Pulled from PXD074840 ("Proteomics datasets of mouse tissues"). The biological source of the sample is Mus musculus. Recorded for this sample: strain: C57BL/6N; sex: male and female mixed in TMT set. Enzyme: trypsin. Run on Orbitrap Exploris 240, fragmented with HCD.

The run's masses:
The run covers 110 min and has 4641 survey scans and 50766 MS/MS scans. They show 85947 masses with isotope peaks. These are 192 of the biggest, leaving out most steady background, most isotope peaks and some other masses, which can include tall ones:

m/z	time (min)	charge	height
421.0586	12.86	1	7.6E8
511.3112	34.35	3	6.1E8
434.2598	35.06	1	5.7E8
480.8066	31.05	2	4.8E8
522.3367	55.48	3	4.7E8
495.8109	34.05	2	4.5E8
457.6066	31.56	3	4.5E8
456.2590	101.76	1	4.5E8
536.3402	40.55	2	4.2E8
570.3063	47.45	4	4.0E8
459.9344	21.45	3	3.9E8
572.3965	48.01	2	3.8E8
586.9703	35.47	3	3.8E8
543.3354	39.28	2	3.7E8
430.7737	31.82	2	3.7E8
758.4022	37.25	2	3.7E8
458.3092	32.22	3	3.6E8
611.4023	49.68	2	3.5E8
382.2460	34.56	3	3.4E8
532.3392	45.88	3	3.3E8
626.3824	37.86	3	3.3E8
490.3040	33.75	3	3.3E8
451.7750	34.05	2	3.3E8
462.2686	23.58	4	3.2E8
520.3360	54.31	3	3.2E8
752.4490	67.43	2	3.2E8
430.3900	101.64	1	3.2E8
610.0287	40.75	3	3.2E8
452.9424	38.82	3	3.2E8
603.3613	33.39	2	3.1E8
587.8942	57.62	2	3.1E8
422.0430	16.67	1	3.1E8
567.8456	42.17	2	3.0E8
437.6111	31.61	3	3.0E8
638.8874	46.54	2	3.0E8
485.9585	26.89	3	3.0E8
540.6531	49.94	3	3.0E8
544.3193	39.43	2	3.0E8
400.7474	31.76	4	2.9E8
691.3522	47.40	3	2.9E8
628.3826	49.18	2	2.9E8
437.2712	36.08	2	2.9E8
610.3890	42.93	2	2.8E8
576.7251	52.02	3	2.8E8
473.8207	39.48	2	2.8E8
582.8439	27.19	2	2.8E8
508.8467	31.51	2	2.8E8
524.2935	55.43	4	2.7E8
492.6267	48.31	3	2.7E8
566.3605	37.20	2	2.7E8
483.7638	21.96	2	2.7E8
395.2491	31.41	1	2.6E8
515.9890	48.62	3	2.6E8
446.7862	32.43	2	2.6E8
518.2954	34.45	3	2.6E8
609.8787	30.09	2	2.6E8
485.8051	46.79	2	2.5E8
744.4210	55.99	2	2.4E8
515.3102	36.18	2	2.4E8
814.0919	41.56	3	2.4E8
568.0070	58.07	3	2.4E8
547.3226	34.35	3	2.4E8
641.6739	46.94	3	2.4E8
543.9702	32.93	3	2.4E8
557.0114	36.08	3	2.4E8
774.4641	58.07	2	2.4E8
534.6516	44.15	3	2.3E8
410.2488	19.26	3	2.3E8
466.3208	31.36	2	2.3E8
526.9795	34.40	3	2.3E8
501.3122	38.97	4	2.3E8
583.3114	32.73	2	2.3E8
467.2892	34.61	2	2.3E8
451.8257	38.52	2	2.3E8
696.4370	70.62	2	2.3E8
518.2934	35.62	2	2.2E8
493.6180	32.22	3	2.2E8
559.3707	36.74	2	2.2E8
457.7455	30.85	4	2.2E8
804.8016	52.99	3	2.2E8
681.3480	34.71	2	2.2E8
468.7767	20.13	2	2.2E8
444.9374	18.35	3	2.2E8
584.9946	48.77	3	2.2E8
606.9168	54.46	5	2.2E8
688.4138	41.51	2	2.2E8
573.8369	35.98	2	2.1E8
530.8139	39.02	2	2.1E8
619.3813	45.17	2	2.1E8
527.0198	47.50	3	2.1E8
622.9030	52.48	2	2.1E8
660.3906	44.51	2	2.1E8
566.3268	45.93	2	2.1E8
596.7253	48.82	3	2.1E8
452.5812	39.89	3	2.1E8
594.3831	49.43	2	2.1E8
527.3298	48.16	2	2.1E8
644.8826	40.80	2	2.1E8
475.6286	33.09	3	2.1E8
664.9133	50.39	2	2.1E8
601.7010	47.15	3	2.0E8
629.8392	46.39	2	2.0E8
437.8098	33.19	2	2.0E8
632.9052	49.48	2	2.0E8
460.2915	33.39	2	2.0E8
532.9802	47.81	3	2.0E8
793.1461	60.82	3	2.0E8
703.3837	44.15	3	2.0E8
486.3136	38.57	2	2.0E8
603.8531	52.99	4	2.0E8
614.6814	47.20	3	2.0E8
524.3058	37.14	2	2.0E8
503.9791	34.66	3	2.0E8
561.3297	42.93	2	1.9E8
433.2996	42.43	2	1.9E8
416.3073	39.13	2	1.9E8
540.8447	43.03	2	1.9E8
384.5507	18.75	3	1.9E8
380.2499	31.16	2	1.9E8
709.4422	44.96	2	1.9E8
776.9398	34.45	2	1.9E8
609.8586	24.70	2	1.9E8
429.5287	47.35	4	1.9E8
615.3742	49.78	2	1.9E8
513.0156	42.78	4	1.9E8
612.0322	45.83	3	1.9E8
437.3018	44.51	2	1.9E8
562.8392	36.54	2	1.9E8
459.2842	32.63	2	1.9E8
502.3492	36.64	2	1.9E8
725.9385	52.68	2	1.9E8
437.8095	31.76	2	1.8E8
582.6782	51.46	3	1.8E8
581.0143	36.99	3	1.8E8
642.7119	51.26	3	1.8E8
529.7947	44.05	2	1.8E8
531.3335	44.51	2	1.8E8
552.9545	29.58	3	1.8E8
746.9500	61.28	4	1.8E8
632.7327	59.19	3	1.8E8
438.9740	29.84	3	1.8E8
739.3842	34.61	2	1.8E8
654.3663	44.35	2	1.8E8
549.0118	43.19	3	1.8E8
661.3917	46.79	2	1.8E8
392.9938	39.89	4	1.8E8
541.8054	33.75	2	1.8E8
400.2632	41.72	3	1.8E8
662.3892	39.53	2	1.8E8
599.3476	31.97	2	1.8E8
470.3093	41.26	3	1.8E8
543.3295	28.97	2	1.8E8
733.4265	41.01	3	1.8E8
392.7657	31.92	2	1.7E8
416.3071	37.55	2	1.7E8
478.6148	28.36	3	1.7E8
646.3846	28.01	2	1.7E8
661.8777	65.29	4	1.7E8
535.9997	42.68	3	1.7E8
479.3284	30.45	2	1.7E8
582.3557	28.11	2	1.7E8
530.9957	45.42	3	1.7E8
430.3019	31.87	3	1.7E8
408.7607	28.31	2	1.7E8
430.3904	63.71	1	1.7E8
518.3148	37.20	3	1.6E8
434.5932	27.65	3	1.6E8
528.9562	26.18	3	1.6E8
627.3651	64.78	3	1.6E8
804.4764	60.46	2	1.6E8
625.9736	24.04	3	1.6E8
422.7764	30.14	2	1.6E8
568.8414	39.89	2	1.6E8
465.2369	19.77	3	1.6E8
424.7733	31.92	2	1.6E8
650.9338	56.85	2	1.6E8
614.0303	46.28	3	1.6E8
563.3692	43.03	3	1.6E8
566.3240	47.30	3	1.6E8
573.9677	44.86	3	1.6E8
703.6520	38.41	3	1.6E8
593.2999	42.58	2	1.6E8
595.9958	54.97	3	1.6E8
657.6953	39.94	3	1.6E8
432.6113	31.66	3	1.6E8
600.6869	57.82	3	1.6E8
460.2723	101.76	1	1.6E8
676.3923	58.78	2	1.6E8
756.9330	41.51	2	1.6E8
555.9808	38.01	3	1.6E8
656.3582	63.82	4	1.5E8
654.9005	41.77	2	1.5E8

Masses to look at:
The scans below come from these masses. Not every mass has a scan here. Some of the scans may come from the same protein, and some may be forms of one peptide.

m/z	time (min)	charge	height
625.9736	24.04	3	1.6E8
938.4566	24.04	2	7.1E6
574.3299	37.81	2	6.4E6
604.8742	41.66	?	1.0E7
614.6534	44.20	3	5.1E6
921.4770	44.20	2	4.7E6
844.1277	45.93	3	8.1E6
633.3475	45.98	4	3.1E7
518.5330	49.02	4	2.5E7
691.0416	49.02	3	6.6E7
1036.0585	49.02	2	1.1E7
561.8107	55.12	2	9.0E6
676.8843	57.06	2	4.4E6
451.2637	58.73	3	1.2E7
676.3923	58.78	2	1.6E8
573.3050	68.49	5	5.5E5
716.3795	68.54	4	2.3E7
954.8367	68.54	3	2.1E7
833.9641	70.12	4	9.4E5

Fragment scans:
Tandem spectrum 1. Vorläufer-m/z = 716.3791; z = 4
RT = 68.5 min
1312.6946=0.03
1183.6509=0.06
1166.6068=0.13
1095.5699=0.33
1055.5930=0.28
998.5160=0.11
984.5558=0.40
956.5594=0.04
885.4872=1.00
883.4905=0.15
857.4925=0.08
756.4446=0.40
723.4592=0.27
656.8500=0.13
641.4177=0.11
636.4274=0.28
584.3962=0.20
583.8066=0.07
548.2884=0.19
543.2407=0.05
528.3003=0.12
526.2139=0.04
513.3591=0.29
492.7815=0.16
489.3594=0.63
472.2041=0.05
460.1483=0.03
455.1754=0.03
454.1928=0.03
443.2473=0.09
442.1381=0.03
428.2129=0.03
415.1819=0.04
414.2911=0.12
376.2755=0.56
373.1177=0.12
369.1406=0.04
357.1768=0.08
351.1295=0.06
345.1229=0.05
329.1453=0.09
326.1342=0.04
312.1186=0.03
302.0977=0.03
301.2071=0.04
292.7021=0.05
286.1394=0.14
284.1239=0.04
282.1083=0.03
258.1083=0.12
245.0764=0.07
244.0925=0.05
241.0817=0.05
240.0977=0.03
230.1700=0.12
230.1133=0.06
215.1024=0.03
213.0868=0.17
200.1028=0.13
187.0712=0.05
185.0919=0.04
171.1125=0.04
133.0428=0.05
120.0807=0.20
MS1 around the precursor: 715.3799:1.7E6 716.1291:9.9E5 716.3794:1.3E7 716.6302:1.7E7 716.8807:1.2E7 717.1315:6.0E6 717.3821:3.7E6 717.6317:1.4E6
Suggested sequence: [+229.1629]-AIVAGDEVAQEVDAVAPDC[+57.0215]SFLK[+229.1629], 99%
From: Acyl-coenzyme A synthetase ACSM2, mitochondrial (Acsm2, Q8K0L3)
Explained peaks:
m/z 376.2755: y1
m/z 489.3594: y2
m/z 636.4274: y3
m/z 723.4592: y4
m/z 883.4905: y5
m/z 998.5160: y6
m/z 1095.5699: y7
m/z 548.2884: y7++
m/z 1166.6068: y8
m/z 583.8066: y8++
m/z 301.2071: b1
m/z 414.2911: b2
m/z 513.3591: b3
m/z 584.3962: b4
m/z 641.4177: b5
m/z 756.4446: b6
m/z 885.4872: b7
m/z 984.5558: b8
m/z 1055.5930: b9
m/z 1183.6509: b10
m/z 1312.6946: b11
m/z 857.4925: a7
m/z 956.5594: a8
m/z 171.1125: internal VA
m/z 185.0919: internal PD-CO
m/z 187.0712: internal DA
m/z 200.1028: internal AQ
m/z 213.0868: internal PD
m/z 215.1024: internal VD
m/z 230.1133: internal QE-CO
m/z 240.0977: internal QE-H2O
m/z 244.0925: internal AGD
m/z 245.0764: internal DE
m/z 258.1083: internal QE
m/z 284.1239: internal APD
m/z 286.1394: internal VDA
m/z 302.0977: internal GDE
m/z 329.1453: internal AQE
m/z 357.1768: internal QEV
m/z 373.1177: internal PDC[+57.0215]
m/z 415.1819: internal DEVA
m/z 428.2129: internal EVAQ
m/z 460.1483: internal PDC[+57.0215]S
m/z 472.2041: internal QEVD
m/z 120.0807: Imm-F
m/z 133.0428: Imm-C(cam)
m/z 230.1700: tag ion

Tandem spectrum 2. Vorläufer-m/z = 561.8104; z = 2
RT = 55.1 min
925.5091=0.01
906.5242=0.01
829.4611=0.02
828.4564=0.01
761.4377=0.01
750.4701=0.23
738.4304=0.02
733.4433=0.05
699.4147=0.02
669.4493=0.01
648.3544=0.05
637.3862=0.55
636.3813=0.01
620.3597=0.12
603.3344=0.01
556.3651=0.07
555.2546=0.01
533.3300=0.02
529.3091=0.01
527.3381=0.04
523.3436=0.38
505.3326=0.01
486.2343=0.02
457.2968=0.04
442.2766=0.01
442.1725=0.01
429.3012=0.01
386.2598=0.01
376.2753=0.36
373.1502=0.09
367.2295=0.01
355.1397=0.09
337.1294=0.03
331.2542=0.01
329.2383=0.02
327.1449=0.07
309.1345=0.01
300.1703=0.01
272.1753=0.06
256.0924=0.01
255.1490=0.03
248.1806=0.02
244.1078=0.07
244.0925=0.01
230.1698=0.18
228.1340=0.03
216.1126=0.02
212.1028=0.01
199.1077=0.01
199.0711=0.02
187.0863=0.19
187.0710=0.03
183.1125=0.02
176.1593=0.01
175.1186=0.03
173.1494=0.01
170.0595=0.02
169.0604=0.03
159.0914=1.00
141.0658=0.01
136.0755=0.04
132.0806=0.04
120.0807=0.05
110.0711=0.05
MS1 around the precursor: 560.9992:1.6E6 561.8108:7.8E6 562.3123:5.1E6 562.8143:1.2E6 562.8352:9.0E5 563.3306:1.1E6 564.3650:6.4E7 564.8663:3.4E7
Suggested sequence: EGWLNFK[+229.1629], 98%
From: Acyl-coenzyme A synthetase ACSM2, mitochondrial (Acsm2, Q8K0L3)
Explained peaks:
m/z 376.2753: y1
m/z 523.3436: y2
m/z 637.3862: y3
m/z 750.4701: y4
m/z 187.0710: b2
m/z 373.1502: b3
m/z 486.2343: b4
m/z 505.3326: y2-H2O
m/z 620.3597: y3-NH3
m/z 733.4433: y4-NH3
m/z 367.2295: y4-NH3++
m/z 169.0604: b2-H2O
m/z 355.1397: b3-H2O
m/z 216.1126: internal GW-CO
m/z 228.1340: internal LN
m/z 244.1078: internal GW
m/z 272.1753: internal WL-CO
m/z 300.1703: internal WL
m/z 120.0807: Imm-F
m/z 159.0914: Imm-W
m/z 230.1698: tag ion

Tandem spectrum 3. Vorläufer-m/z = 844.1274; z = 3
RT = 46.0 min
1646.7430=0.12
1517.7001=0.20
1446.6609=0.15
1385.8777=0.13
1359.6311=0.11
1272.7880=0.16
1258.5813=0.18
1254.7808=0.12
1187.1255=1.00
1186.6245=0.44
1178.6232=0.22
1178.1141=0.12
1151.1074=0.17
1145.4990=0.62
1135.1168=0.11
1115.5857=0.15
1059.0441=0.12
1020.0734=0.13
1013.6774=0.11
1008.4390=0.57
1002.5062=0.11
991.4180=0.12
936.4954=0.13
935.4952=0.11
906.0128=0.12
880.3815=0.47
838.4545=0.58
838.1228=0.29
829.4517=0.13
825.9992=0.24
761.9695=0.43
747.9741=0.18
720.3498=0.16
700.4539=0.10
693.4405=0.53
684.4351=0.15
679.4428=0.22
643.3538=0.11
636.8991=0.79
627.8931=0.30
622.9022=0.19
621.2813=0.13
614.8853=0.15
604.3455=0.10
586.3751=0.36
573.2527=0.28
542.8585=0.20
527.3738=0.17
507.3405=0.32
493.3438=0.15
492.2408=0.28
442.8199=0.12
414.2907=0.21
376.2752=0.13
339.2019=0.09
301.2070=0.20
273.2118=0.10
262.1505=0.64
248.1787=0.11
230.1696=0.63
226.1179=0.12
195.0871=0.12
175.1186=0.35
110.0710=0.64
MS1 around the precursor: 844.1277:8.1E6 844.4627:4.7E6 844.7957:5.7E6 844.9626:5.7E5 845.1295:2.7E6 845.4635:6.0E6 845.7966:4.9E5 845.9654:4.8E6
Suggested sequence: [+229.1629]-ALLK[+229.1629]EASTIHQC[+57.0215]VETESR, 99%
From: Acyl-coenzyme A synthetase ACSM2, mitochondrial (Acsm2, Q8K0L3)
Explained peaks:
m/z 175.1186: y1
m/z 262.1505: y2
m/z 492.2408: y4
m/z 621.2813: y5
m/z 720.3498: y6
m/z 880.3815: y7
m/z 1008.4390: y8
m/z 1145.4990: y9
m/z 573.2527: y9++
m/z 1258.5813: y10
m/z 1359.6311: y11
m/z 1446.6609: y12
m/z 1517.7001: y13
m/z 1646.7430: y14
m/z 1002.5062: y15++
m/z 1059.0441: y16++
m/z 1115.5857: y17++
m/z 301.2070: b1
m/z 414.2907: b2
m/z 527.3738: b3
m/z 442.8199: b4++
m/z 1013.6774: b5
m/z 507.3405: b5++
m/z 542.8585: b6++
m/z 586.3751: b7++
m/z 1272.7880: b8
m/z 636.8991: b8++
m/z 1385.8777: b9
m/z 693.4405: b9++
m/z 761.9695: b10++
m/z 825.9992: b11++
m/z 906.0128: b12++
m/z 1020.0734: b14++
m/z 1135.1168: b16++
m/z 1178.6232: b17++
m/z 991.4180: y8-NH3
m/z 1254.7808: b8-H2O
m/z 627.8931: b8-H2O++
m/z 684.4351: b9-H2O++
m/z 273.2118: a1
m/z 838.1228: precursor-H2O+++
m/z 838.4545: precursor-NH3+++
m/z 110.0710: Imm-H
m/z 230.1696: tag ion

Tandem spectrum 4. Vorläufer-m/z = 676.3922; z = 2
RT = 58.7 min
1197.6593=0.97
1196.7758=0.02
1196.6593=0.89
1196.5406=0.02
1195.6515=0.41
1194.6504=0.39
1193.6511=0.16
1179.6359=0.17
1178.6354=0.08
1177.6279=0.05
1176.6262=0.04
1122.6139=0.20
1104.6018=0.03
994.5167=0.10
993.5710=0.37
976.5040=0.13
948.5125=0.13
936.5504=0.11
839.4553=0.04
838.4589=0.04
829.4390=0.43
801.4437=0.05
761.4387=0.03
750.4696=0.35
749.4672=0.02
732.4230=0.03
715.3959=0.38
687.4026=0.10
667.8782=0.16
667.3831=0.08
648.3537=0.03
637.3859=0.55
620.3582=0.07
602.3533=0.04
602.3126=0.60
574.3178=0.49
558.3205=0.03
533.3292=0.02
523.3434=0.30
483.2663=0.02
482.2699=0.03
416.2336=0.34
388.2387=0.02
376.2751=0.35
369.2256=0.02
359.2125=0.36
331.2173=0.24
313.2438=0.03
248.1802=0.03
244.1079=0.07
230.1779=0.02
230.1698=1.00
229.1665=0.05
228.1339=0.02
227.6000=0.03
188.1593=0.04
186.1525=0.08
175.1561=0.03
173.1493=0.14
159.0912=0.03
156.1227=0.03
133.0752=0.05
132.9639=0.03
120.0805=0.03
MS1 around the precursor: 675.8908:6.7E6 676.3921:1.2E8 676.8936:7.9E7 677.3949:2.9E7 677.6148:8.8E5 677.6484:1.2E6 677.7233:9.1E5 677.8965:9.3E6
Relative to scan 2, the neutral mass is about 229.16 Da heavier. Shared peaks include scan 2's y1, y2, y3 and y4. Moved by the same mass: scan 2's b2 to 416.2336, b3 to 602.3126, b4 to 715.3959.
Suggested sequence: [+229.1629]-EGWLNFK[+229.1629], 99%
From: Acyl-coenzyme A synthetase ACSM2, mitochondrial (Acsm2, Q8K0L3)
Explained peaks:
m/z 376.2751: y1
m/z 523.3434: y2
m/z 637.3859: y3
m/z 750.4696: y4
m/z 936.5504: y5
m/z 993.5710: y6
m/z 359.2125: b1
m/z 416.2336: b2
m/z 602.3126: b3
m/z 715.3959: b4
m/z 829.4390: b5
m/z 976.5040: b6
m/z 620.3582: y3-NH3
m/z 331.2173: a1
m/z 388.2387: a2
m/z 574.3178: a3
m/z 687.4026: a4
m/z 801.4437: a5
m/z 948.5125: a6
m/z 667.3831: precursor-H2O++
m/z 667.8782: precursor-NH3++
m/z 228.1339: internal LN
m/z 244.1079: internal GW
m/z 120.0805: Imm-F
m/z 159.0912: Imm-W
m/z 230.1698: tag ion

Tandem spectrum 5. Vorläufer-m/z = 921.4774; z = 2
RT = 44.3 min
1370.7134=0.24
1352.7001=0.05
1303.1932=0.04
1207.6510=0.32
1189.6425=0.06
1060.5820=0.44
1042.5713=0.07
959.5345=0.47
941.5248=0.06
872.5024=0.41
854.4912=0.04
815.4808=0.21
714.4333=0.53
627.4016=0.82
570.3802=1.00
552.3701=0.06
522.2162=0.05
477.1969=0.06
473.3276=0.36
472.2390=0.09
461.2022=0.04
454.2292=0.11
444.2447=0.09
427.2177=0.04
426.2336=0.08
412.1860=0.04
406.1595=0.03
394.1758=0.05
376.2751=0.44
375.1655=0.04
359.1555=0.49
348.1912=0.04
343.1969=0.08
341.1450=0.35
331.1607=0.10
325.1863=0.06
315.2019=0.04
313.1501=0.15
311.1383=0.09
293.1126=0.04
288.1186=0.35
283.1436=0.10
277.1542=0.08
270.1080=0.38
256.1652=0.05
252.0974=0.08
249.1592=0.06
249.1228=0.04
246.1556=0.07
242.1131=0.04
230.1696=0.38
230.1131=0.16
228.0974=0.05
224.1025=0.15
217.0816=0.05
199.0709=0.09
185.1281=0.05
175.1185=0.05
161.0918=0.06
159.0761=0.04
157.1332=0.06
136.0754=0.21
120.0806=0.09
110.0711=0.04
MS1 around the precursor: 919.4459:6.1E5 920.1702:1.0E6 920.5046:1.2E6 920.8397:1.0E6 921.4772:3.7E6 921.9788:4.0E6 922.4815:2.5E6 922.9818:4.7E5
Suggested sequence: ESAAIYFTSGTSGPPK[+229.1629], 99%
From: Acyl-coenzyme A synthetase ACSM2, mitochondrial (Acsm2, Q8K0L3)
Explained peaks:
m/z 376.2751: y1
m/z 473.3276: y2
m/z 570.3802: y3
m/z 627.4016: y4
m/z 714.4333: y5
m/z 815.4808: y6
m/z 872.5024: y7
m/z 959.5345: y8
m/z 1060.5820: y9
m/z 1207.6510: y10
m/z 1370.7134: y11
m/z 217.0816: b2
m/z 288.1186: b3
m/z 359.1555: b4
m/z 472.2390: b5
m/z 552.3701: y3-H2O
m/z 854.4912: y7-H2O
m/z 941.5248: y8-H2O
m/z 1042.5713: y9-H2O
m/z 1189.6425: y10-H2O
m/z 1352.7001: y11-H2O
m/z 199.0709: b2-H2O
m/z 270.1080: b3-H2O
m/z 341.1450: b4-H2O
m/z 454.2292: b5-H2O
m/z 331.1607: a4
m/z 444.2447: a5
m/z 157.1332: internal AI-CO
m/z 159.0761: internal SA
m/z 185.1281: internal AI
m/z 224.1025: internal SGP-H2O
m/z 230.1131: internal SAA
m/z 242.1131: internal SGP
m/z 249.1228: internal FT
m/z 249.1592: internal IY-CO
m/z 256.1652: internal AAI
m/z 277.1542: internal IY
m/z 283.1436: internal YF-CO
m/z 311.1383: internal YF
m/z 343.1969: internal SAAI
m/z 348.1912: internal AIY
m/z 394.1758: internal YFT-H2O
m/z 412.1860: internal YFT
m/z 120.0806: Imm-F
m/z 136.0754: Imm-Y
m/z 230.1696: tag ion

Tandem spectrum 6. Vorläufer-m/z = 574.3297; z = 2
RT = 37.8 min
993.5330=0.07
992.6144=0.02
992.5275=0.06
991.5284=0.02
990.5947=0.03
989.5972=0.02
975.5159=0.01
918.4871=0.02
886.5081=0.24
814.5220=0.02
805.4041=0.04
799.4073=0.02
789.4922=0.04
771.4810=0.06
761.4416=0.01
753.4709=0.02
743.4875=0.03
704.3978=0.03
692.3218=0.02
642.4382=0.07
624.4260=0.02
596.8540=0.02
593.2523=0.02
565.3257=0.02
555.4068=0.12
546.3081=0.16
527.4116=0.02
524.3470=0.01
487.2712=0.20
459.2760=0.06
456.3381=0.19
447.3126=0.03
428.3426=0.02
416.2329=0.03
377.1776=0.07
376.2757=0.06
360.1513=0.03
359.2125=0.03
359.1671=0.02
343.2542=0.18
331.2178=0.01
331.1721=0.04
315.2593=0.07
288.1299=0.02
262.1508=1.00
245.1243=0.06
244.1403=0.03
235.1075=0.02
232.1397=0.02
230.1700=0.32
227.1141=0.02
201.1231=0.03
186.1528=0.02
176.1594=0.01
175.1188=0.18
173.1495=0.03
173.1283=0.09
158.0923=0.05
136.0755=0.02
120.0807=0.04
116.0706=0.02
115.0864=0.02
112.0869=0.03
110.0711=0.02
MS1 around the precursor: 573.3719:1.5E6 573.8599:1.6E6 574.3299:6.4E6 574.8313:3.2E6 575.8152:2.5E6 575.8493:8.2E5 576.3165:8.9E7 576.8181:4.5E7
Suggested sequence: [+229.1629]-LLVSEN[+0.9840]SR, 99%
From: Acyl-coenzyme A synthetase ACSM2, mitochondrial (Acsm2, Q8K0L3)
Explained peaks:
m/z 175.1188: y1
m/z 262.1508: y2
m/z 377.1776: y3
m/z 593.2523: y5
m/z 692.3218: y6
m/z 805.4041: y7
m/z 343.2542: b1
m/z 456.3381: b2
m/z 555.4068: b3
m/z 642.4382: b4
m/z 771.4810: b5
m/z 886.5081: b6
m/z 158.0923: y1-NH3
m/z 244.1403: y2-H2O
m/z 245.1243: y2-NH3
m/z 359.1671: y3-H2O
m/z 360.1513: y3-NH3
m/z 624.4260: b4-H2O
m/z 753.4709: b5-H2O
m/z 315.2593: a1
m/z 428.3426: a2
m/z 527.4116: a3
m/z 743.4875: a5
m/z 565.3257: precursor-H2O++
m/z 112.0869: Imm-R-NH3
m/z 230.1700: tag ion

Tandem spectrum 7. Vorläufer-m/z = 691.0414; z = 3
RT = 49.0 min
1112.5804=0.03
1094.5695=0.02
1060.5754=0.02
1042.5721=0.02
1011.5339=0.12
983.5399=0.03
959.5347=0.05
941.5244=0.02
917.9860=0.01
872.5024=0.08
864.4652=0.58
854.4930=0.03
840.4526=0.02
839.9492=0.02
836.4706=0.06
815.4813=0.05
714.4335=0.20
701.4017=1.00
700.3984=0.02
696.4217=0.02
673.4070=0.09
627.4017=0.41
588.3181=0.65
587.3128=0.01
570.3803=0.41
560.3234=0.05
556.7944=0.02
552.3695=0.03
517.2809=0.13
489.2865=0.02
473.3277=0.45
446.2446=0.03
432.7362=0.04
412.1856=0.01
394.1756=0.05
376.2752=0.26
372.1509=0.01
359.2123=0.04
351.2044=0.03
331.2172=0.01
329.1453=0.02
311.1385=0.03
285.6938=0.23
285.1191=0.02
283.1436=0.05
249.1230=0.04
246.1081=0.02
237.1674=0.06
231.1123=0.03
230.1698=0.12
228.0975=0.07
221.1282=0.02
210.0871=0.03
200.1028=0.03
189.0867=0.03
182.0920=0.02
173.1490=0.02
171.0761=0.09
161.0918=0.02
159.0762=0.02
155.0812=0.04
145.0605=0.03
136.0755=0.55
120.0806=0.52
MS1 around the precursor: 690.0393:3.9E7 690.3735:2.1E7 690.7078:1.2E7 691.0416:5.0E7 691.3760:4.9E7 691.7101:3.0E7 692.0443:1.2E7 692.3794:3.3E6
Against scan 5, the neutral mass is about 229.16 Da heavier. Shared peaks include scan 5's y2, y3, y4, y5, y6, y7, y8 and y9. Moved by the same mass: that scan's b2 to 446.2446, b3 to 517.2809, b4 to 588.3181, b5 to 701.4017.
Suggested sequence: [+229.1629]-ESAAIYFTSGTSGPPK[+229.1629], 99%
From: Acyl-coenzyme A synthetase ACSM2, mitochondrial (Acsm2, Q8K0L3)
Explained peaks:
m/z 376.2752: y1
m/z 473.3277: y2
m/z 237.1674: y2++
m/z 570.3803: y3
m/z 285.6938: y3++
m/z 627.4017: y4
m/z 714.4335: y5
m/z 815.4813: y6
m/z 872.5024: y7
m/z 959.5347: y8
m/z 1060.5754: y9
m/z 359.2123: b1
m/z 446.2446: b2
m/z 517.2809: b3
m/z 588.3181: b4
m/z 701.4017: b5
m/z 864.4652: b6
m/z 1011.5339: b7
m/z 1112.5804: b8
m/z 552.3695: y3-H2O
m/z 696.4217: y5-H2O
m/z 854.4930: y7-H2O
m/z 941.5244: y8-H2O
m/z 1042.5721: y9-H2O
m/z 1094.5695: b8-H2O
m/z 331.2172: a1
m/z 489.2865: a3
m/z 560.3234: a4
m/z 673.4070: a5
m/z 836.4706: a6
m/z 983.5399: a7
m/z 145.0605: internal SG
m/z 155.0812: internal GP
m/z 159.0762: internal SA
m/z 161.0918: internal TS-CO
m/z 171.0761: internal TS-H2O
m/z 189.0867: internal TS
m/z 221.1282: internal FT-CO
m/z 228.0975: internal TSG-H2O
m/z 231.1123: internal FT-H2O
m/z 246.1081: internal TSG
m/z 249.1230: internal FT
m/z 283.1436: internal YF-CO
m/z 311.1385: internal YF
m/z 394.1756: internal YFT-H2O
m/z 412.1856: internal YFT
m/z 120.0806: Imm-F
m/z 136.0755: Imm-Y
m/z 230.1698: tag ion

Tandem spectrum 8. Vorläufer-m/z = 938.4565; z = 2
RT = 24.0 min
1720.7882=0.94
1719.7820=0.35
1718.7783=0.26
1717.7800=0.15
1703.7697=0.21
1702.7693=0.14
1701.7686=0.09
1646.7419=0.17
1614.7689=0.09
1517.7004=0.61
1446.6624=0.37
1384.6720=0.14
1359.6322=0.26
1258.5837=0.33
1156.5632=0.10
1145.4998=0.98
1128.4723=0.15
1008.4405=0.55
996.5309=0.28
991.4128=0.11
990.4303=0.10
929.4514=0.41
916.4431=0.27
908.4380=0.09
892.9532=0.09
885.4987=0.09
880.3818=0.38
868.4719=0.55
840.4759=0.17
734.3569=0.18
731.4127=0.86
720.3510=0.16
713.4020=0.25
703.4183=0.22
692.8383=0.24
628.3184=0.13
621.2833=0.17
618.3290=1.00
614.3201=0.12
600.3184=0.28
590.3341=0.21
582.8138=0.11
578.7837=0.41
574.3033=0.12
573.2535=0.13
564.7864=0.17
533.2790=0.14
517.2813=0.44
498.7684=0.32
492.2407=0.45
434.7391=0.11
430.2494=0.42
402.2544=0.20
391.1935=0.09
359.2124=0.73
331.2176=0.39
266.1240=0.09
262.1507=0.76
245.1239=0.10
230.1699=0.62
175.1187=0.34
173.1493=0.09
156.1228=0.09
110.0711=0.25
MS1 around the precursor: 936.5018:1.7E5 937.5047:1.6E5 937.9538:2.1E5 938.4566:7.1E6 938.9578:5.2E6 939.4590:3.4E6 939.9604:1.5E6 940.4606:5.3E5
Compared with scan 3, this peptide measures about 654.46 Da lighter. Shared peaks include that scan's y7, y8, y9, y9++, y10, y11, y12 and y13. Shifted by that mass, divided by the ion's charge: that scan's b5 to 359.2124 (b1 here), b8 to 618.3290 (b4 here), b9 to 731.4127 (b5 here), b11++ to 498.7684 (b7++ here), b12++ to 578.7837 (b8++ here).
Suggested sequence: [+229.1629]-EASTIHQC[+57.0215]VETESR, 99%
From: Acyl-coenzyme A synthetase ACSM2, mitochondrial (Acsm2, Q8K0L3)
Explained peaks:
m/z 175.1187: y1
m/z 262.1507: y2
m/z 391.1935: y3
m/z 492.2407: y4
m/z 621.2833: y5
m/z 720.3510: y6
m/z 880.3818: y7
m/z 1008.4405: y8
m/z 1145.4998: y9
m/z 573.2535: y9++
m/z 1258.5837: y10
m/z 1359.6322: y11
m/z 1446.6624: y12
m/z 1517.7004: y13
m/z 359.2124: b1
m/z 430.2494: b2
m/z 517.2813: b3
m/z 618.3290: b4
m/z 731.4127: b5
m/z 868.4719: b6
m/z 996.5309: b7
m/z 498.7684: b7++
m/z 1156.5632: b8
m/z 578.7837: b8++
m/z 628.3184: b9++
m/z 1384.6720: b10
m/z 692.8383: b10++
m/z 1614.7689: b12
m/z 245.1239: y2-NH3
m/z 990.4303: y8-H2O
m/z 991.4128: y8-NH3
m/z 1128.4723: y9-NH3
m/z 600.3184: b4-H2O
m/z 713.4020: b5-H2O
m/z 734.3569: b11-H2O++
m/z 331.2176: a1
m/z 402.2544: a2
m/z 590.3341: a4
m/z 703.4183: a5
m/z 840.4759: a6
m/z 929.4514: precursor-H2O++
m/z 266.1240: internal HQ
m/z 110.0711: Imm-H
m/z 230.1699: tag ion

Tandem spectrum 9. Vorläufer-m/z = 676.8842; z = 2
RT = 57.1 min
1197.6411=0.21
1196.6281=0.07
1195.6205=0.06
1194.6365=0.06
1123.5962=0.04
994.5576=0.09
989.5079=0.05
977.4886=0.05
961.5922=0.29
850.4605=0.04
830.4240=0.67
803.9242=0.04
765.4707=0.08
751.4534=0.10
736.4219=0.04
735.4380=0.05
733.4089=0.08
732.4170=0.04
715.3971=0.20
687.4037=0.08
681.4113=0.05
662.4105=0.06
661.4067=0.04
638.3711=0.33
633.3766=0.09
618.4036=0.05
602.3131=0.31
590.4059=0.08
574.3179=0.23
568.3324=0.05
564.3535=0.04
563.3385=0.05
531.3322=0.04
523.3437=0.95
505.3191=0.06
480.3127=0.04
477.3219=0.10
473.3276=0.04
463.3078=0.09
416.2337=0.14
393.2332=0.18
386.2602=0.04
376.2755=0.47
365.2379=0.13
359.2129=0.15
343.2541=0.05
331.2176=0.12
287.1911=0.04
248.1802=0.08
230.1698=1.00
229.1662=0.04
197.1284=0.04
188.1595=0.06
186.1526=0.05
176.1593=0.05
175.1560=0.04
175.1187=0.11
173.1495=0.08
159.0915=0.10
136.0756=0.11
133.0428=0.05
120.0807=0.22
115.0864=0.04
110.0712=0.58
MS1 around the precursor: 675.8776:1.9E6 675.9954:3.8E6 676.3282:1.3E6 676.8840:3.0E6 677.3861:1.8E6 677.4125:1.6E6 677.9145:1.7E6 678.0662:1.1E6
Compared with scan 4, this peptide measures about 0.98 Da heavier. Shared peaks include scan 4's b1, b2, b3, b4, y1 and y2. Moved by the same mass: scan 4's b5 to 830.4240, b6 to 977.4886, y3 to 638.3711, y4 to 751.4534, y6 to 994.5576.
Suggested sequence: [+229.1629]-EGWLN[+0.9840]FK[+229.1629], 99%
From: Acyl-coenzyme A synthetase ACSM2, mitochondrial (Acsm2, Q8K0L3)
Explained peaks:
m/z 376.2755: y1
m/z 523.3437: y2
m/z 638.3711: y3
m/z 751.4534: y4
m/z 994.5576: y6
m/z 359.2129: b1
m/z 416.2337: b2
m/z 602.3131: b3
m/z 715.3971: b4
m/z 830.4240: b5
m/z 977.4886: b6
m/z 331.2176: a1
m/z 574.3179: a3
m/z 687.4037: a4
m/z 120.0807: Imm-F
m/z 159.0915: Imm-W
m/z 230.1698: tag ion

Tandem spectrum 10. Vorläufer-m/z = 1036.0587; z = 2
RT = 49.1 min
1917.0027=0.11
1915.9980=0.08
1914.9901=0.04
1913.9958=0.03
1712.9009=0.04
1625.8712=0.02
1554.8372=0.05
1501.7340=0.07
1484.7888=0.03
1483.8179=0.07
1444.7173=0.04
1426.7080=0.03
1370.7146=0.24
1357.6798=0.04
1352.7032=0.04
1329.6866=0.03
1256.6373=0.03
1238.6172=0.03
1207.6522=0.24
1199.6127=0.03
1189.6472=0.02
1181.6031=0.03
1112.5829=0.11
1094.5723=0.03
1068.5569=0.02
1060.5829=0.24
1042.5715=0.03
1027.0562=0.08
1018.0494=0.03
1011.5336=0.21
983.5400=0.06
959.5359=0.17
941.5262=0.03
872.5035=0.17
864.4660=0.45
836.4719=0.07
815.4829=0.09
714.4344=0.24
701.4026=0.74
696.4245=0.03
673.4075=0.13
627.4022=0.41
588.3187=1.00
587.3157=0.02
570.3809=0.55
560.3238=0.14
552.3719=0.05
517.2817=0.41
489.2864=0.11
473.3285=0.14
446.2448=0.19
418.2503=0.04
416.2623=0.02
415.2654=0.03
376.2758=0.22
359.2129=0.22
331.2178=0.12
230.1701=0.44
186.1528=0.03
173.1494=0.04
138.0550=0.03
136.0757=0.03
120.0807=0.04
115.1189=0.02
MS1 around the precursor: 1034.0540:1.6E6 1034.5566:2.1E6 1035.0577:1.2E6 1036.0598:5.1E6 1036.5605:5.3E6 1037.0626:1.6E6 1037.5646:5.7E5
The same neutral mass as scan 7, in a different charge state and at about the same time. Shared peaks include that scan's y2, y3, y4, y5, y6, y7, y8 and y9.
Suggested sequence: [+229.1629]-ESAAIYFTSGTSGPPK[+229.1629], 99%
From: Acyl-coenzyme A synthetase ACSM2, mitochondrial (Acsm2, Q8K0L3)
Explained peaks:
m/z 376.2758: y1
m/z 473.3285: y2
m/z 570.3809: y3
m/z 627.4022: y4
m/z 714.4344: y5
m/z 815.4829: y6
m/z 872.5035: y7
m/z 959.5359: y8
m/z 1060.5829: y9
m/z 1207.6522: y10
m/z 1370.7146: y11
m/z 1554.8372: y13
m/z 1625.8712: y14
m/z 1712.9009: y15
m/z 359.2129: b1
m/z 446.2448: b2
m/z 517.2817: b3
m/z 588.3187: b4
m/z 701.4026: b5
m/z 864.4660: b6
m/z 1011.5336: b7
m/z 1112.5829: b8
m/z 1199.6127: b9
m/z 1256.6373: b10
m/z 1357.6798: b11
m/z 1444.7173: b12
m/z 1501.7340: b13
m/z 552.3719: y3-H2O
m/z 696.4245: y5-H2O
m/z 941.5262: y8-H2O
m/z 1042.5715: y9-H2O
m/z 1189.6472: y10-H2O
m/z 1352.7032: y11-H2O
m/z 1094.5723: b8-H2O
m/z 1181.6031: b9-H2O
m/z 1238.6172: b10-H2O
m/z 1426.7080: b12-H2O
m/z 331.2178: a1
m/z 418.2503: a2
m/z 489.2864: a3
m/z 560.3238: a4
m/z 673.4075: a5
m/z 836.4719: a6
m/z 983.5400: a7
m/z 1329.6866: a11
m/z 1027.0562: precursor-H2O++
m/z 120.0807: Imm-F
m/z 136.0757: Imm-Y
m/z 230.1701: tag ion

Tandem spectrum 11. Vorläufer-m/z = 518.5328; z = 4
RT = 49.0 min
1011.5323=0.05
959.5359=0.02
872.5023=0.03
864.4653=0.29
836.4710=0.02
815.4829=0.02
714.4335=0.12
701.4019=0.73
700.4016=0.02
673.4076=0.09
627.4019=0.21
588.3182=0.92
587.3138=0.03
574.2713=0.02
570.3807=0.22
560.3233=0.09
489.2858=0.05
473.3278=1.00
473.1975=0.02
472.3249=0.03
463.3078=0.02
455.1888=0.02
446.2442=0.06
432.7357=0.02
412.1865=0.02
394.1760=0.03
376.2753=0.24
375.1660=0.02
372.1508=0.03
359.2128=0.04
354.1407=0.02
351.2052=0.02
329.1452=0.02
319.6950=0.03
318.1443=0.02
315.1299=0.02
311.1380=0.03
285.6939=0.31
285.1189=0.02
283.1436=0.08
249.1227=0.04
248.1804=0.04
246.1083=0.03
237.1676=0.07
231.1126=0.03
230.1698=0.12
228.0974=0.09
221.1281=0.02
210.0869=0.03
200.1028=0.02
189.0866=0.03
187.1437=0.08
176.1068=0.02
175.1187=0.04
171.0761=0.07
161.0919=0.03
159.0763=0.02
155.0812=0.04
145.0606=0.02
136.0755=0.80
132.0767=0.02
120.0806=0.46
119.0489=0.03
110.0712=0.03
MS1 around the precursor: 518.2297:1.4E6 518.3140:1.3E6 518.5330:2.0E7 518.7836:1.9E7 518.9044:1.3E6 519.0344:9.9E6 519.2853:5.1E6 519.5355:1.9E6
Same neutral mass as scan 7, at another charge and at about the same time. The peaks in common include scan 7's y2++, y3, y3++, y4, y5, y6, y7 and y8.
Suggested sequence: [+229.1629]-ESAAIYFTSGTSGPPK[+229.1629], 99%
From: Acyl-coenzyme A synthetase ACSM2, mitochondrial (Acsm2, Q8K0L3)
Explained peaks:
m/z 376.2753: y1
m/z 473.3278: y2
m/z 237.1676: y2++
m/z 570.3807: y3
m/z 285.6939: y3++
m/z 627.4019: y4
m/z 714.4335: y5
m/z 815.4829: y6
m/z 872.5023: y7
m/z 959.5359: y8
m/z 359.2128: b1
m/z 446.2442: b2
m/z 588.3182: b4
m/z 701.4019: b5
m/z 864.4653: b6
m/z 1011.5323: b7
m/z 489.2858: a3
m/z 560.3233: a4
m/z 673.4076: a5
m/z 836.4710: a6
m/z 145.0606: internal SG
m/z 155.0812: internal GP
m/z 159.0763: internal SA
m/z 161.0919: internal TS-CO
m/z 171.0761: internal TS-H2O
m/z 189.0866: internal TS
m/z 221.1281: internal FT-CO
m/z 228.0974: internal TSG-H2O
m/z 231.1126: internal FT-H2O
m/z 246.1083: internal TSG
m/z 249.1227: internal FT
m/z 283.1436: internal YF-CO
m/z 311.1380: internal YF
m/z 394.1760: internal YFT-H2O
m/z 412.1865: internal YFT
m/z 120.0806: Imm-F
m/z 136.0755: Imm-Y
m/z 230.1698: tag ion

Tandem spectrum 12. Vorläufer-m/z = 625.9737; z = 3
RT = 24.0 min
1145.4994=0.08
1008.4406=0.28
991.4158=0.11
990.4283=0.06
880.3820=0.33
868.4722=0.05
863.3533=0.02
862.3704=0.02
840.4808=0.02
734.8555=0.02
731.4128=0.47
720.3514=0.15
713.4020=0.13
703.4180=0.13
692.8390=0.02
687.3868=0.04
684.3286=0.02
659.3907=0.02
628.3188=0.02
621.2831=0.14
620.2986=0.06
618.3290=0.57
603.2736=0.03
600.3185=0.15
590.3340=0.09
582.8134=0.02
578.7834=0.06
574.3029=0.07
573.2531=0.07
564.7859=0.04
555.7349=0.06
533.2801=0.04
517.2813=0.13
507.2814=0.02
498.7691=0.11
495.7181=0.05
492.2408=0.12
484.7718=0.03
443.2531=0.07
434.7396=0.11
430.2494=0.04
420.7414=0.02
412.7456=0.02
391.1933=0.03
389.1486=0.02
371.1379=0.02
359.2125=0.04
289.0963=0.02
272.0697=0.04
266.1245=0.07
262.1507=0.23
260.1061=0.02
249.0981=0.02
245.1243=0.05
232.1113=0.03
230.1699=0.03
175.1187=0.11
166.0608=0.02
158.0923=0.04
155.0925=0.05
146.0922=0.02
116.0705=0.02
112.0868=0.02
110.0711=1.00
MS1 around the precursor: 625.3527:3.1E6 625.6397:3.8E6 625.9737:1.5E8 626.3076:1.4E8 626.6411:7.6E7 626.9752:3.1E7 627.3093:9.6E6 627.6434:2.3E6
The same neutral mass as scan 8, at another charge and at about the same time. Shared peaks include scan 8's y3, y4, y5, y6, y7, y8, y9 and y9++.
Suggested sequence: [+229.1629]-EASTIHQC[+57.0215]VETESR, 99%
From: Acyl-coenzyme A synthetase ACSM2, mitochondrial (Acsm2, Q8K0L3)
Explained peaks:
m/z 175.1187: y1
m/z 262.1507: y2
m/z 391.1933: y3
m/z 492.2408: y4
m/z 621.2831: y5
m/z 720.3514: y6
m/z 880.3820: y7
m/z 1008.4406: y8
m/z 1145.4994: y9
m/z 573.2531: y9++
m/z 359.2125: b1
m/z 430.2494: b2
m/z 517.2813: b3
m/z 618.3290: b4
m/z 731.4128: b5
m/z 868.4722: b6
m/z 434.7396: b6++
m/z 498.7691: b7++
m/z 578.7834: b8++
m/z 628.3188: b9++
m/z 692.8390: b10++
m/z 158.0923: y1-NH3
m/z 245.1243: y2-NH3
m/z 603.2736: y5-H2O
m/z 862.3704: y7-H2O
m/z 863.3533: y7-NH3
m/z 990.4283: y8-H2O
m/z 991.4158: y8-NH3
m/z 495.7181: y8-H2O++
m/z 600.3185: b4-H2O
m/z 713.4020: b5-H2O
m/z 684.3286: b10-NH3++
m/z 734.8555: b11-NH3++
m/z 590.3340: a4
m/z 703.4180: a5
m/z 840.4808: a6
m/z 620.2986: precursor-NH3+++
m/z 232.1113: internal C[+57.0215]V-CO
m/z 260.1061: internal C[+57.0215]V
m/z 266.1245: internal HQ
m/z 289.0963: internal QC[+57.0215]
m/z 371.1379: internal C[+57.0215]VE-H2O
m/z 389.1486: internal C[+57.0215]VE
m/z 110.0711: Imm-H
m/z 112.0868: Imm-R-NH3
m/z 230.1699: tag ion

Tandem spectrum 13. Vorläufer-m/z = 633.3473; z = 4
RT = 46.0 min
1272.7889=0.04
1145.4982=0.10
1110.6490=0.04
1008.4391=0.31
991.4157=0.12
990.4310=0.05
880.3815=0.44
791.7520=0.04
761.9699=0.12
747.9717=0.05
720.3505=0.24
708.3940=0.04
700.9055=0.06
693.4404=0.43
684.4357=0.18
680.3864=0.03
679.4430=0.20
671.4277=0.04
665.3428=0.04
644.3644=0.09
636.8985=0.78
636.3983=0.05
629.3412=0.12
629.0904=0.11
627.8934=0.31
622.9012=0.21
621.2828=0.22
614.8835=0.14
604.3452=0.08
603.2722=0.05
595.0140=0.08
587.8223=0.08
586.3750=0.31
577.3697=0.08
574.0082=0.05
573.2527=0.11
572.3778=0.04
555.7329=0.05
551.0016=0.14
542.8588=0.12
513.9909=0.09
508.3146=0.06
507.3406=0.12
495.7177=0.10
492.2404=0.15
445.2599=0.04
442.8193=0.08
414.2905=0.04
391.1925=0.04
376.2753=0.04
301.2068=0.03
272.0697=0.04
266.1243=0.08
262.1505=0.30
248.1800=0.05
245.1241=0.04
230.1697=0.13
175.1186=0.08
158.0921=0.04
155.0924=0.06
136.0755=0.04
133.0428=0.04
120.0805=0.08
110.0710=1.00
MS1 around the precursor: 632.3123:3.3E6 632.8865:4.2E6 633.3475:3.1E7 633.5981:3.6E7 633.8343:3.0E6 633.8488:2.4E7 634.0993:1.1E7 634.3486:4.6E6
The same neutral mass as scan 3, in a different charge state and at about the same time. Recurring here: scan 3's y2, y4, y5, y6, y7, y8, y9 and y9++.
Suggested sequence: [+229.1629]-ALLK[+229.1629]EASTIHQC[+57.0215]VETESR, 99%
From: Acyl-coenzyme A synthetase ACSM2, mitochondrial (Acsm2, Q8K0L3)
Explained peaks:
m/z 175.1186: y1
m/z 262.1505: y2
m/z 391.1925: y3
m/z 492.2404: y4
m/z 621.2828: y5
m/z 720.3505: y6
m/z 880.3815: y7
m/z 1008.4391: y8
m/z 1145.4982: y9
m/z 573.2527: y9++
m/z 301.2068: b1
m/z 414.2905: b2
m/z 442.8193: b4++
m/z 507.3406: b5++
m/z 542.8588: b6++
m/z 586.3750: b7++
m/z 1272.7889: b8
m/z 636.8985: b8++
m/z 693.4404: b9++
m/z 761.9699: b10++
m/z 508.3146: b10+++
m/z 551.0016: b11+++
m/z 604.3452: b12+++
m/z 680.3864: b14+++
m/z 158.0921: y1-NH3
m/z 245.1241: y2-NH3
m/z 603.2722: y5-H2O
m/z 990.4310: y8-H2O
m/z 991.4157: y8-NH3
m/z 495.7177: y8-H2O++
m/z 577.3697: b7-H2O++
m/z 627.8934: b8-H2O++
m/z 684.4357: b9-H2O++
m/z 629.0904: precursor-NH3++++
m/z 266.1243: internal HQ
m/z 671.4277: internal LK[+229.1629]EA
m/z 110.0710: Imm-H
m/z 133.0428: Imm-C(cam)
m/z 230.1697: tag ion
m/z 629.3412: precursor-NH3++++ 13C

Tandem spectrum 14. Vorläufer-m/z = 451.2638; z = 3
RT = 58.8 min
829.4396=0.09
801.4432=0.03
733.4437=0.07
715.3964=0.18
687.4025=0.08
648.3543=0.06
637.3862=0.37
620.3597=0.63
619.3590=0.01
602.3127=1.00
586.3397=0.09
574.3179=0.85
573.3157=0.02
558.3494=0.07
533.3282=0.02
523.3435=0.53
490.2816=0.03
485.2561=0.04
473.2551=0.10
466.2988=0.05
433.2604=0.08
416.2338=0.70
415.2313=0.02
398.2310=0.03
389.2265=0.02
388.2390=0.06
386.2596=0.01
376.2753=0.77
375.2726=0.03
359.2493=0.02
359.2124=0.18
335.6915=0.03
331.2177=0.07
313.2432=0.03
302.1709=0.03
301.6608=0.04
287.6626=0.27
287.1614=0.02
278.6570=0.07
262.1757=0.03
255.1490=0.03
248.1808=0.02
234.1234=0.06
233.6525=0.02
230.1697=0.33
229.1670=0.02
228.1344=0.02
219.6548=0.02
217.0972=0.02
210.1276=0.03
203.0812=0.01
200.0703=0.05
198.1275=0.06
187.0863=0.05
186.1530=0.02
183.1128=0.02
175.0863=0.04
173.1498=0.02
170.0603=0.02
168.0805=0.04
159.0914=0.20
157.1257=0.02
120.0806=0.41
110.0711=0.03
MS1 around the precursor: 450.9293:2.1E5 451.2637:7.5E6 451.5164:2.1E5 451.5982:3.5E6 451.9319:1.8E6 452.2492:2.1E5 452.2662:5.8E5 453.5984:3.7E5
The same neutral mass as scan 4, in a different charge state and at about the same time. The peaks in common include scan 4's b1, b2, b3, b4, b5, y1, y2 and y3.
Suggested sequence: [+229.1629]-EGWLNFK[+229.1629], 99%
From: Acyl-coenzyme A synthetase ACSM2, mitochondrial (Acsm2, Q8K0L3)
Explained peaks:
m/z 376.2753: y1
m/z 523.3435: y2
m/z 262.1757: y2++
m/z 637.3862: y3
m/z 359.2124: b1
m/z 416.2338: b2
m/z 602.3127: b3
m/z 715.3964: b4
m/z 829.4396: b5
m/z 359.2493: y1-NH3
m/z 620.3597: y3-NH3
m/z 733.4437: y4-NH3
m/z 331.2177: a1
m/z 388.2390: a2
m/z 574.3179: a3
m/z 687.4025: a4
m/z 801.4432: a5
m/z 228.1344: internal LN
m/z 120.0806: Imm-F
m/z 159.0914: Imm-W
m/z 230.1697: tag ion

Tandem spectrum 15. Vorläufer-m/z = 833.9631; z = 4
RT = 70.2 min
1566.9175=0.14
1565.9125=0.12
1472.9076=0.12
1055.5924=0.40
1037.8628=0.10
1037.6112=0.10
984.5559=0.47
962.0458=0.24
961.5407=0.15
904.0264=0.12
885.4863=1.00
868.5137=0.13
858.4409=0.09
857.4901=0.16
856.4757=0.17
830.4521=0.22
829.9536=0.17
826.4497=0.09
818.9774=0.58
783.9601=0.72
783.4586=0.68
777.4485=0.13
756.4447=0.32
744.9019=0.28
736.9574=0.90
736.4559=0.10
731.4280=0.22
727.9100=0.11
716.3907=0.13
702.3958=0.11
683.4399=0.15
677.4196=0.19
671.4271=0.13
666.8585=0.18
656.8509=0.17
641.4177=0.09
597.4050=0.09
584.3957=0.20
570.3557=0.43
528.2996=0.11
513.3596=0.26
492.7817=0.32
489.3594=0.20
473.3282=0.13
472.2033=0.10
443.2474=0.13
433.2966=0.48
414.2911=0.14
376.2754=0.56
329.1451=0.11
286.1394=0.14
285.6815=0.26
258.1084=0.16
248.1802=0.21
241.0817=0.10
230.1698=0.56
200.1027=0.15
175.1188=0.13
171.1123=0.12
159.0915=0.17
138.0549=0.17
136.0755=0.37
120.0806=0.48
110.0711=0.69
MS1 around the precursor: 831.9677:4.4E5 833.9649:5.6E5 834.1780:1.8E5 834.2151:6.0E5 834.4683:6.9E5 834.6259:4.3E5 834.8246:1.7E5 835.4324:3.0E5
Against scan 1, the neutral mass is about 470.34 Da heavier. The peaks in common include that scan's b4, b5, b6, b7, b8, b9, y1 and y2. Shifted by that mass, divided by the ion's charge: scan 1's y7 to 1565.9125 (y9 here), y7++ to 783.4586 (y9++ here), y8++ to 818.9774 (y10++ here).
Suggested sequence: [+229.1629]-AIVAGDEVAQEVDAVAPDC[+57.0215]SFLK[+229.1629]IK[+229.1629], 99%
From: Acyl-coenzyme A synthetase ACSM2, mitochondrial (Acsm2, Q8K0L3)
Explained peaks:
m/z 376.2754: y1
m/z 489.3594: y2
m/z 597.4050: y6++
m/z 677.4196: y7++
m/z 1565.9125: y9
m/z 783.4586: y9++
m/z 818.9774: y10++
m/z 868.5137: y11++
m/z 904.0264: y12++
m/z 961.5407: y13++
m/z 414.2911: b2
m/z 513.3596: b3
m/z 584.3957: b4
m/z 641.4177: b5
m/z 756.4447: b6
m/z 885.4863: b7
m/z 984.5559: b8
m/z 1055.5924: b9
m/z 857.4901: a7
m/z 286.1394: internal VDA
m/z 329.1451: internal AQE
m/z 472.2033: internal QEVD
m/z 120.0806: Imm-F
m/z 230.1698: tag ion
m/z 783.9601: y9++ 13C
m/z 962.0458: y13++ 13C
m/z 1566.9175: y9 13C

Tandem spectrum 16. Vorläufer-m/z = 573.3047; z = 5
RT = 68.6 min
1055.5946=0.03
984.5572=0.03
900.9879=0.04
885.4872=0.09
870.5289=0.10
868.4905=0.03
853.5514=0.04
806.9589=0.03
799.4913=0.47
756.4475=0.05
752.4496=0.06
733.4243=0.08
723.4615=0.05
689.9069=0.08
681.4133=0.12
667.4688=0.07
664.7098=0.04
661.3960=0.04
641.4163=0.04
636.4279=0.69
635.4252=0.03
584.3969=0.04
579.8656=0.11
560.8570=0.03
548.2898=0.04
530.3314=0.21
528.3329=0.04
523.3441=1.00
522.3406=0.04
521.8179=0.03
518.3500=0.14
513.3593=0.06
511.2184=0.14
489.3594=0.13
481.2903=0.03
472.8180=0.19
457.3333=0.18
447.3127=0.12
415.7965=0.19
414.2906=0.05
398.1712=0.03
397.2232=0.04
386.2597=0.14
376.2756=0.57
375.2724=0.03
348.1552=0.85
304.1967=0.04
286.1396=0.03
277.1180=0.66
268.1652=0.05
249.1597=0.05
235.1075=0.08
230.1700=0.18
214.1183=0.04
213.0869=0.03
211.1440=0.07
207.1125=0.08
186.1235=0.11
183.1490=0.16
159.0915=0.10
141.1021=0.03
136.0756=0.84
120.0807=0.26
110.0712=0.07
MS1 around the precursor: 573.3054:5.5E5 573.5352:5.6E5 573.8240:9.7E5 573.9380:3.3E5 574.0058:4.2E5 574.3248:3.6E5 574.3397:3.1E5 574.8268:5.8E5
Same neutral mass as scan 1, in a different charge state and at about the same time. Shared peaks include scan 1's b7, b8, b9, y1, y2, y3, y4 and y7++.
Suggested sequence: [+229.1629]-AIVAGDEVAQEVDAVAPDC[+57.0215]SFLK[+229.1629], 99%
From: Acyl-coenzyme A synthetase ACSM2, mitochondrial (Acsm2, Q8K0L3)
Explained peaks:
m/z 376.2756: y1
m/z 489.3594: y2
m/z 636.4279: y3
m/z 723.4615: y4
m/z 548.2898: y7++
m/z 414.2906: b2
m/z 513.3593: b3
m/z 584.3969: b4
m/z 641.4163: b5
m/z 756.4475: b6
m/z 885.4872: b7
m/z 984.5572: b8
m/z 1055.5946: b9
m/z 268.1652: internal VAP
m/z 286.1396: internal VDA
m/z 120.0807: Imm-F
m/z 230.1700: tag ion

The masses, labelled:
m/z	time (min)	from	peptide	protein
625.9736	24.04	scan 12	[+229.1629]-EASTIHQC[+57.0215]VETESR	Acsm2
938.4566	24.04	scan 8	[+229.1629]-EASTIHQC[+57.0215]VETESR	Acsm2
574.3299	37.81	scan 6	[+229.1629]-LLVSEN[+0.9840]SR	Acsm2
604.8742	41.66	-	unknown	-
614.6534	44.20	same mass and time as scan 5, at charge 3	ESAAIYFTSGTSGPPK[+229.1629]	Acsm2
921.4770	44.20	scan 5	ESAAIYFTSGTSGPPK[+229.1629]	Acsm2
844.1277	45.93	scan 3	[+229.1629]-ALLK[+229.1629]EASTIHQC[+57.0215]VETESR	Acsm2
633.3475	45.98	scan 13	[+229.1629]-ALLK[+229.1629]EASTIHQC[+57.0215]VETESR	Acsm2
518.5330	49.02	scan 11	[+229.1629]-ESAAIYFTSGTSGPPK[+229.1629]	Acsm2
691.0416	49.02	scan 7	[+229.1629]-ESAAIYFTSGTSGPPK[+229.1629]	Acsm2
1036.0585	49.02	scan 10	[+229.1629]-ESAAIYFTSGTSGPPK[+229.1629]	Acsm2
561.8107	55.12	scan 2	EGWLNFK[+229.1629]	Acsm2
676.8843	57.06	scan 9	[+229.1629]-EGWLN[+0.9840]FK[+229.1629]	Acsm2
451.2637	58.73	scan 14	[+229.1629]-EGWLNFK[+229.1629]	Acsm2
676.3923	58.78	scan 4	[+229.1629]-EGWLNFK[+229.1629]	Acsm2
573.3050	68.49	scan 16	[+229.1629]-AIVAGDEVAQEVDAVAPDC[+57.0215]SFLK[+229.1629]	Acsm2
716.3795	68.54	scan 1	[+229.1629]-AIVAGDEVAQEVDAVAPDC[+57.0215]SFLK[+229.1629]	Acsm2
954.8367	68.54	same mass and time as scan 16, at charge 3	[+229.1629]-AIVAGDEVAQEVDAVAPDC[+57.0215]SFLK[+229.1629]	Acsm2
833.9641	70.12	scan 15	[+229.1629]-AIVAGDEVAQEVDAVAPDC[+57.0215]SFLK[+229.1629]IK[+229.1629]	Acsm2

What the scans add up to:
- Scans 1, 2, 3, 4, 5, 6, 7, 8, 9, 10, 11, 12, 13, 14, 15 and 16: 7 peptides of Acyl-coenzyme A synthetase ACSM2, mitochondrial (Acsm2, Q8K0L3). These scans cover residues 156-229 of its 575 residues.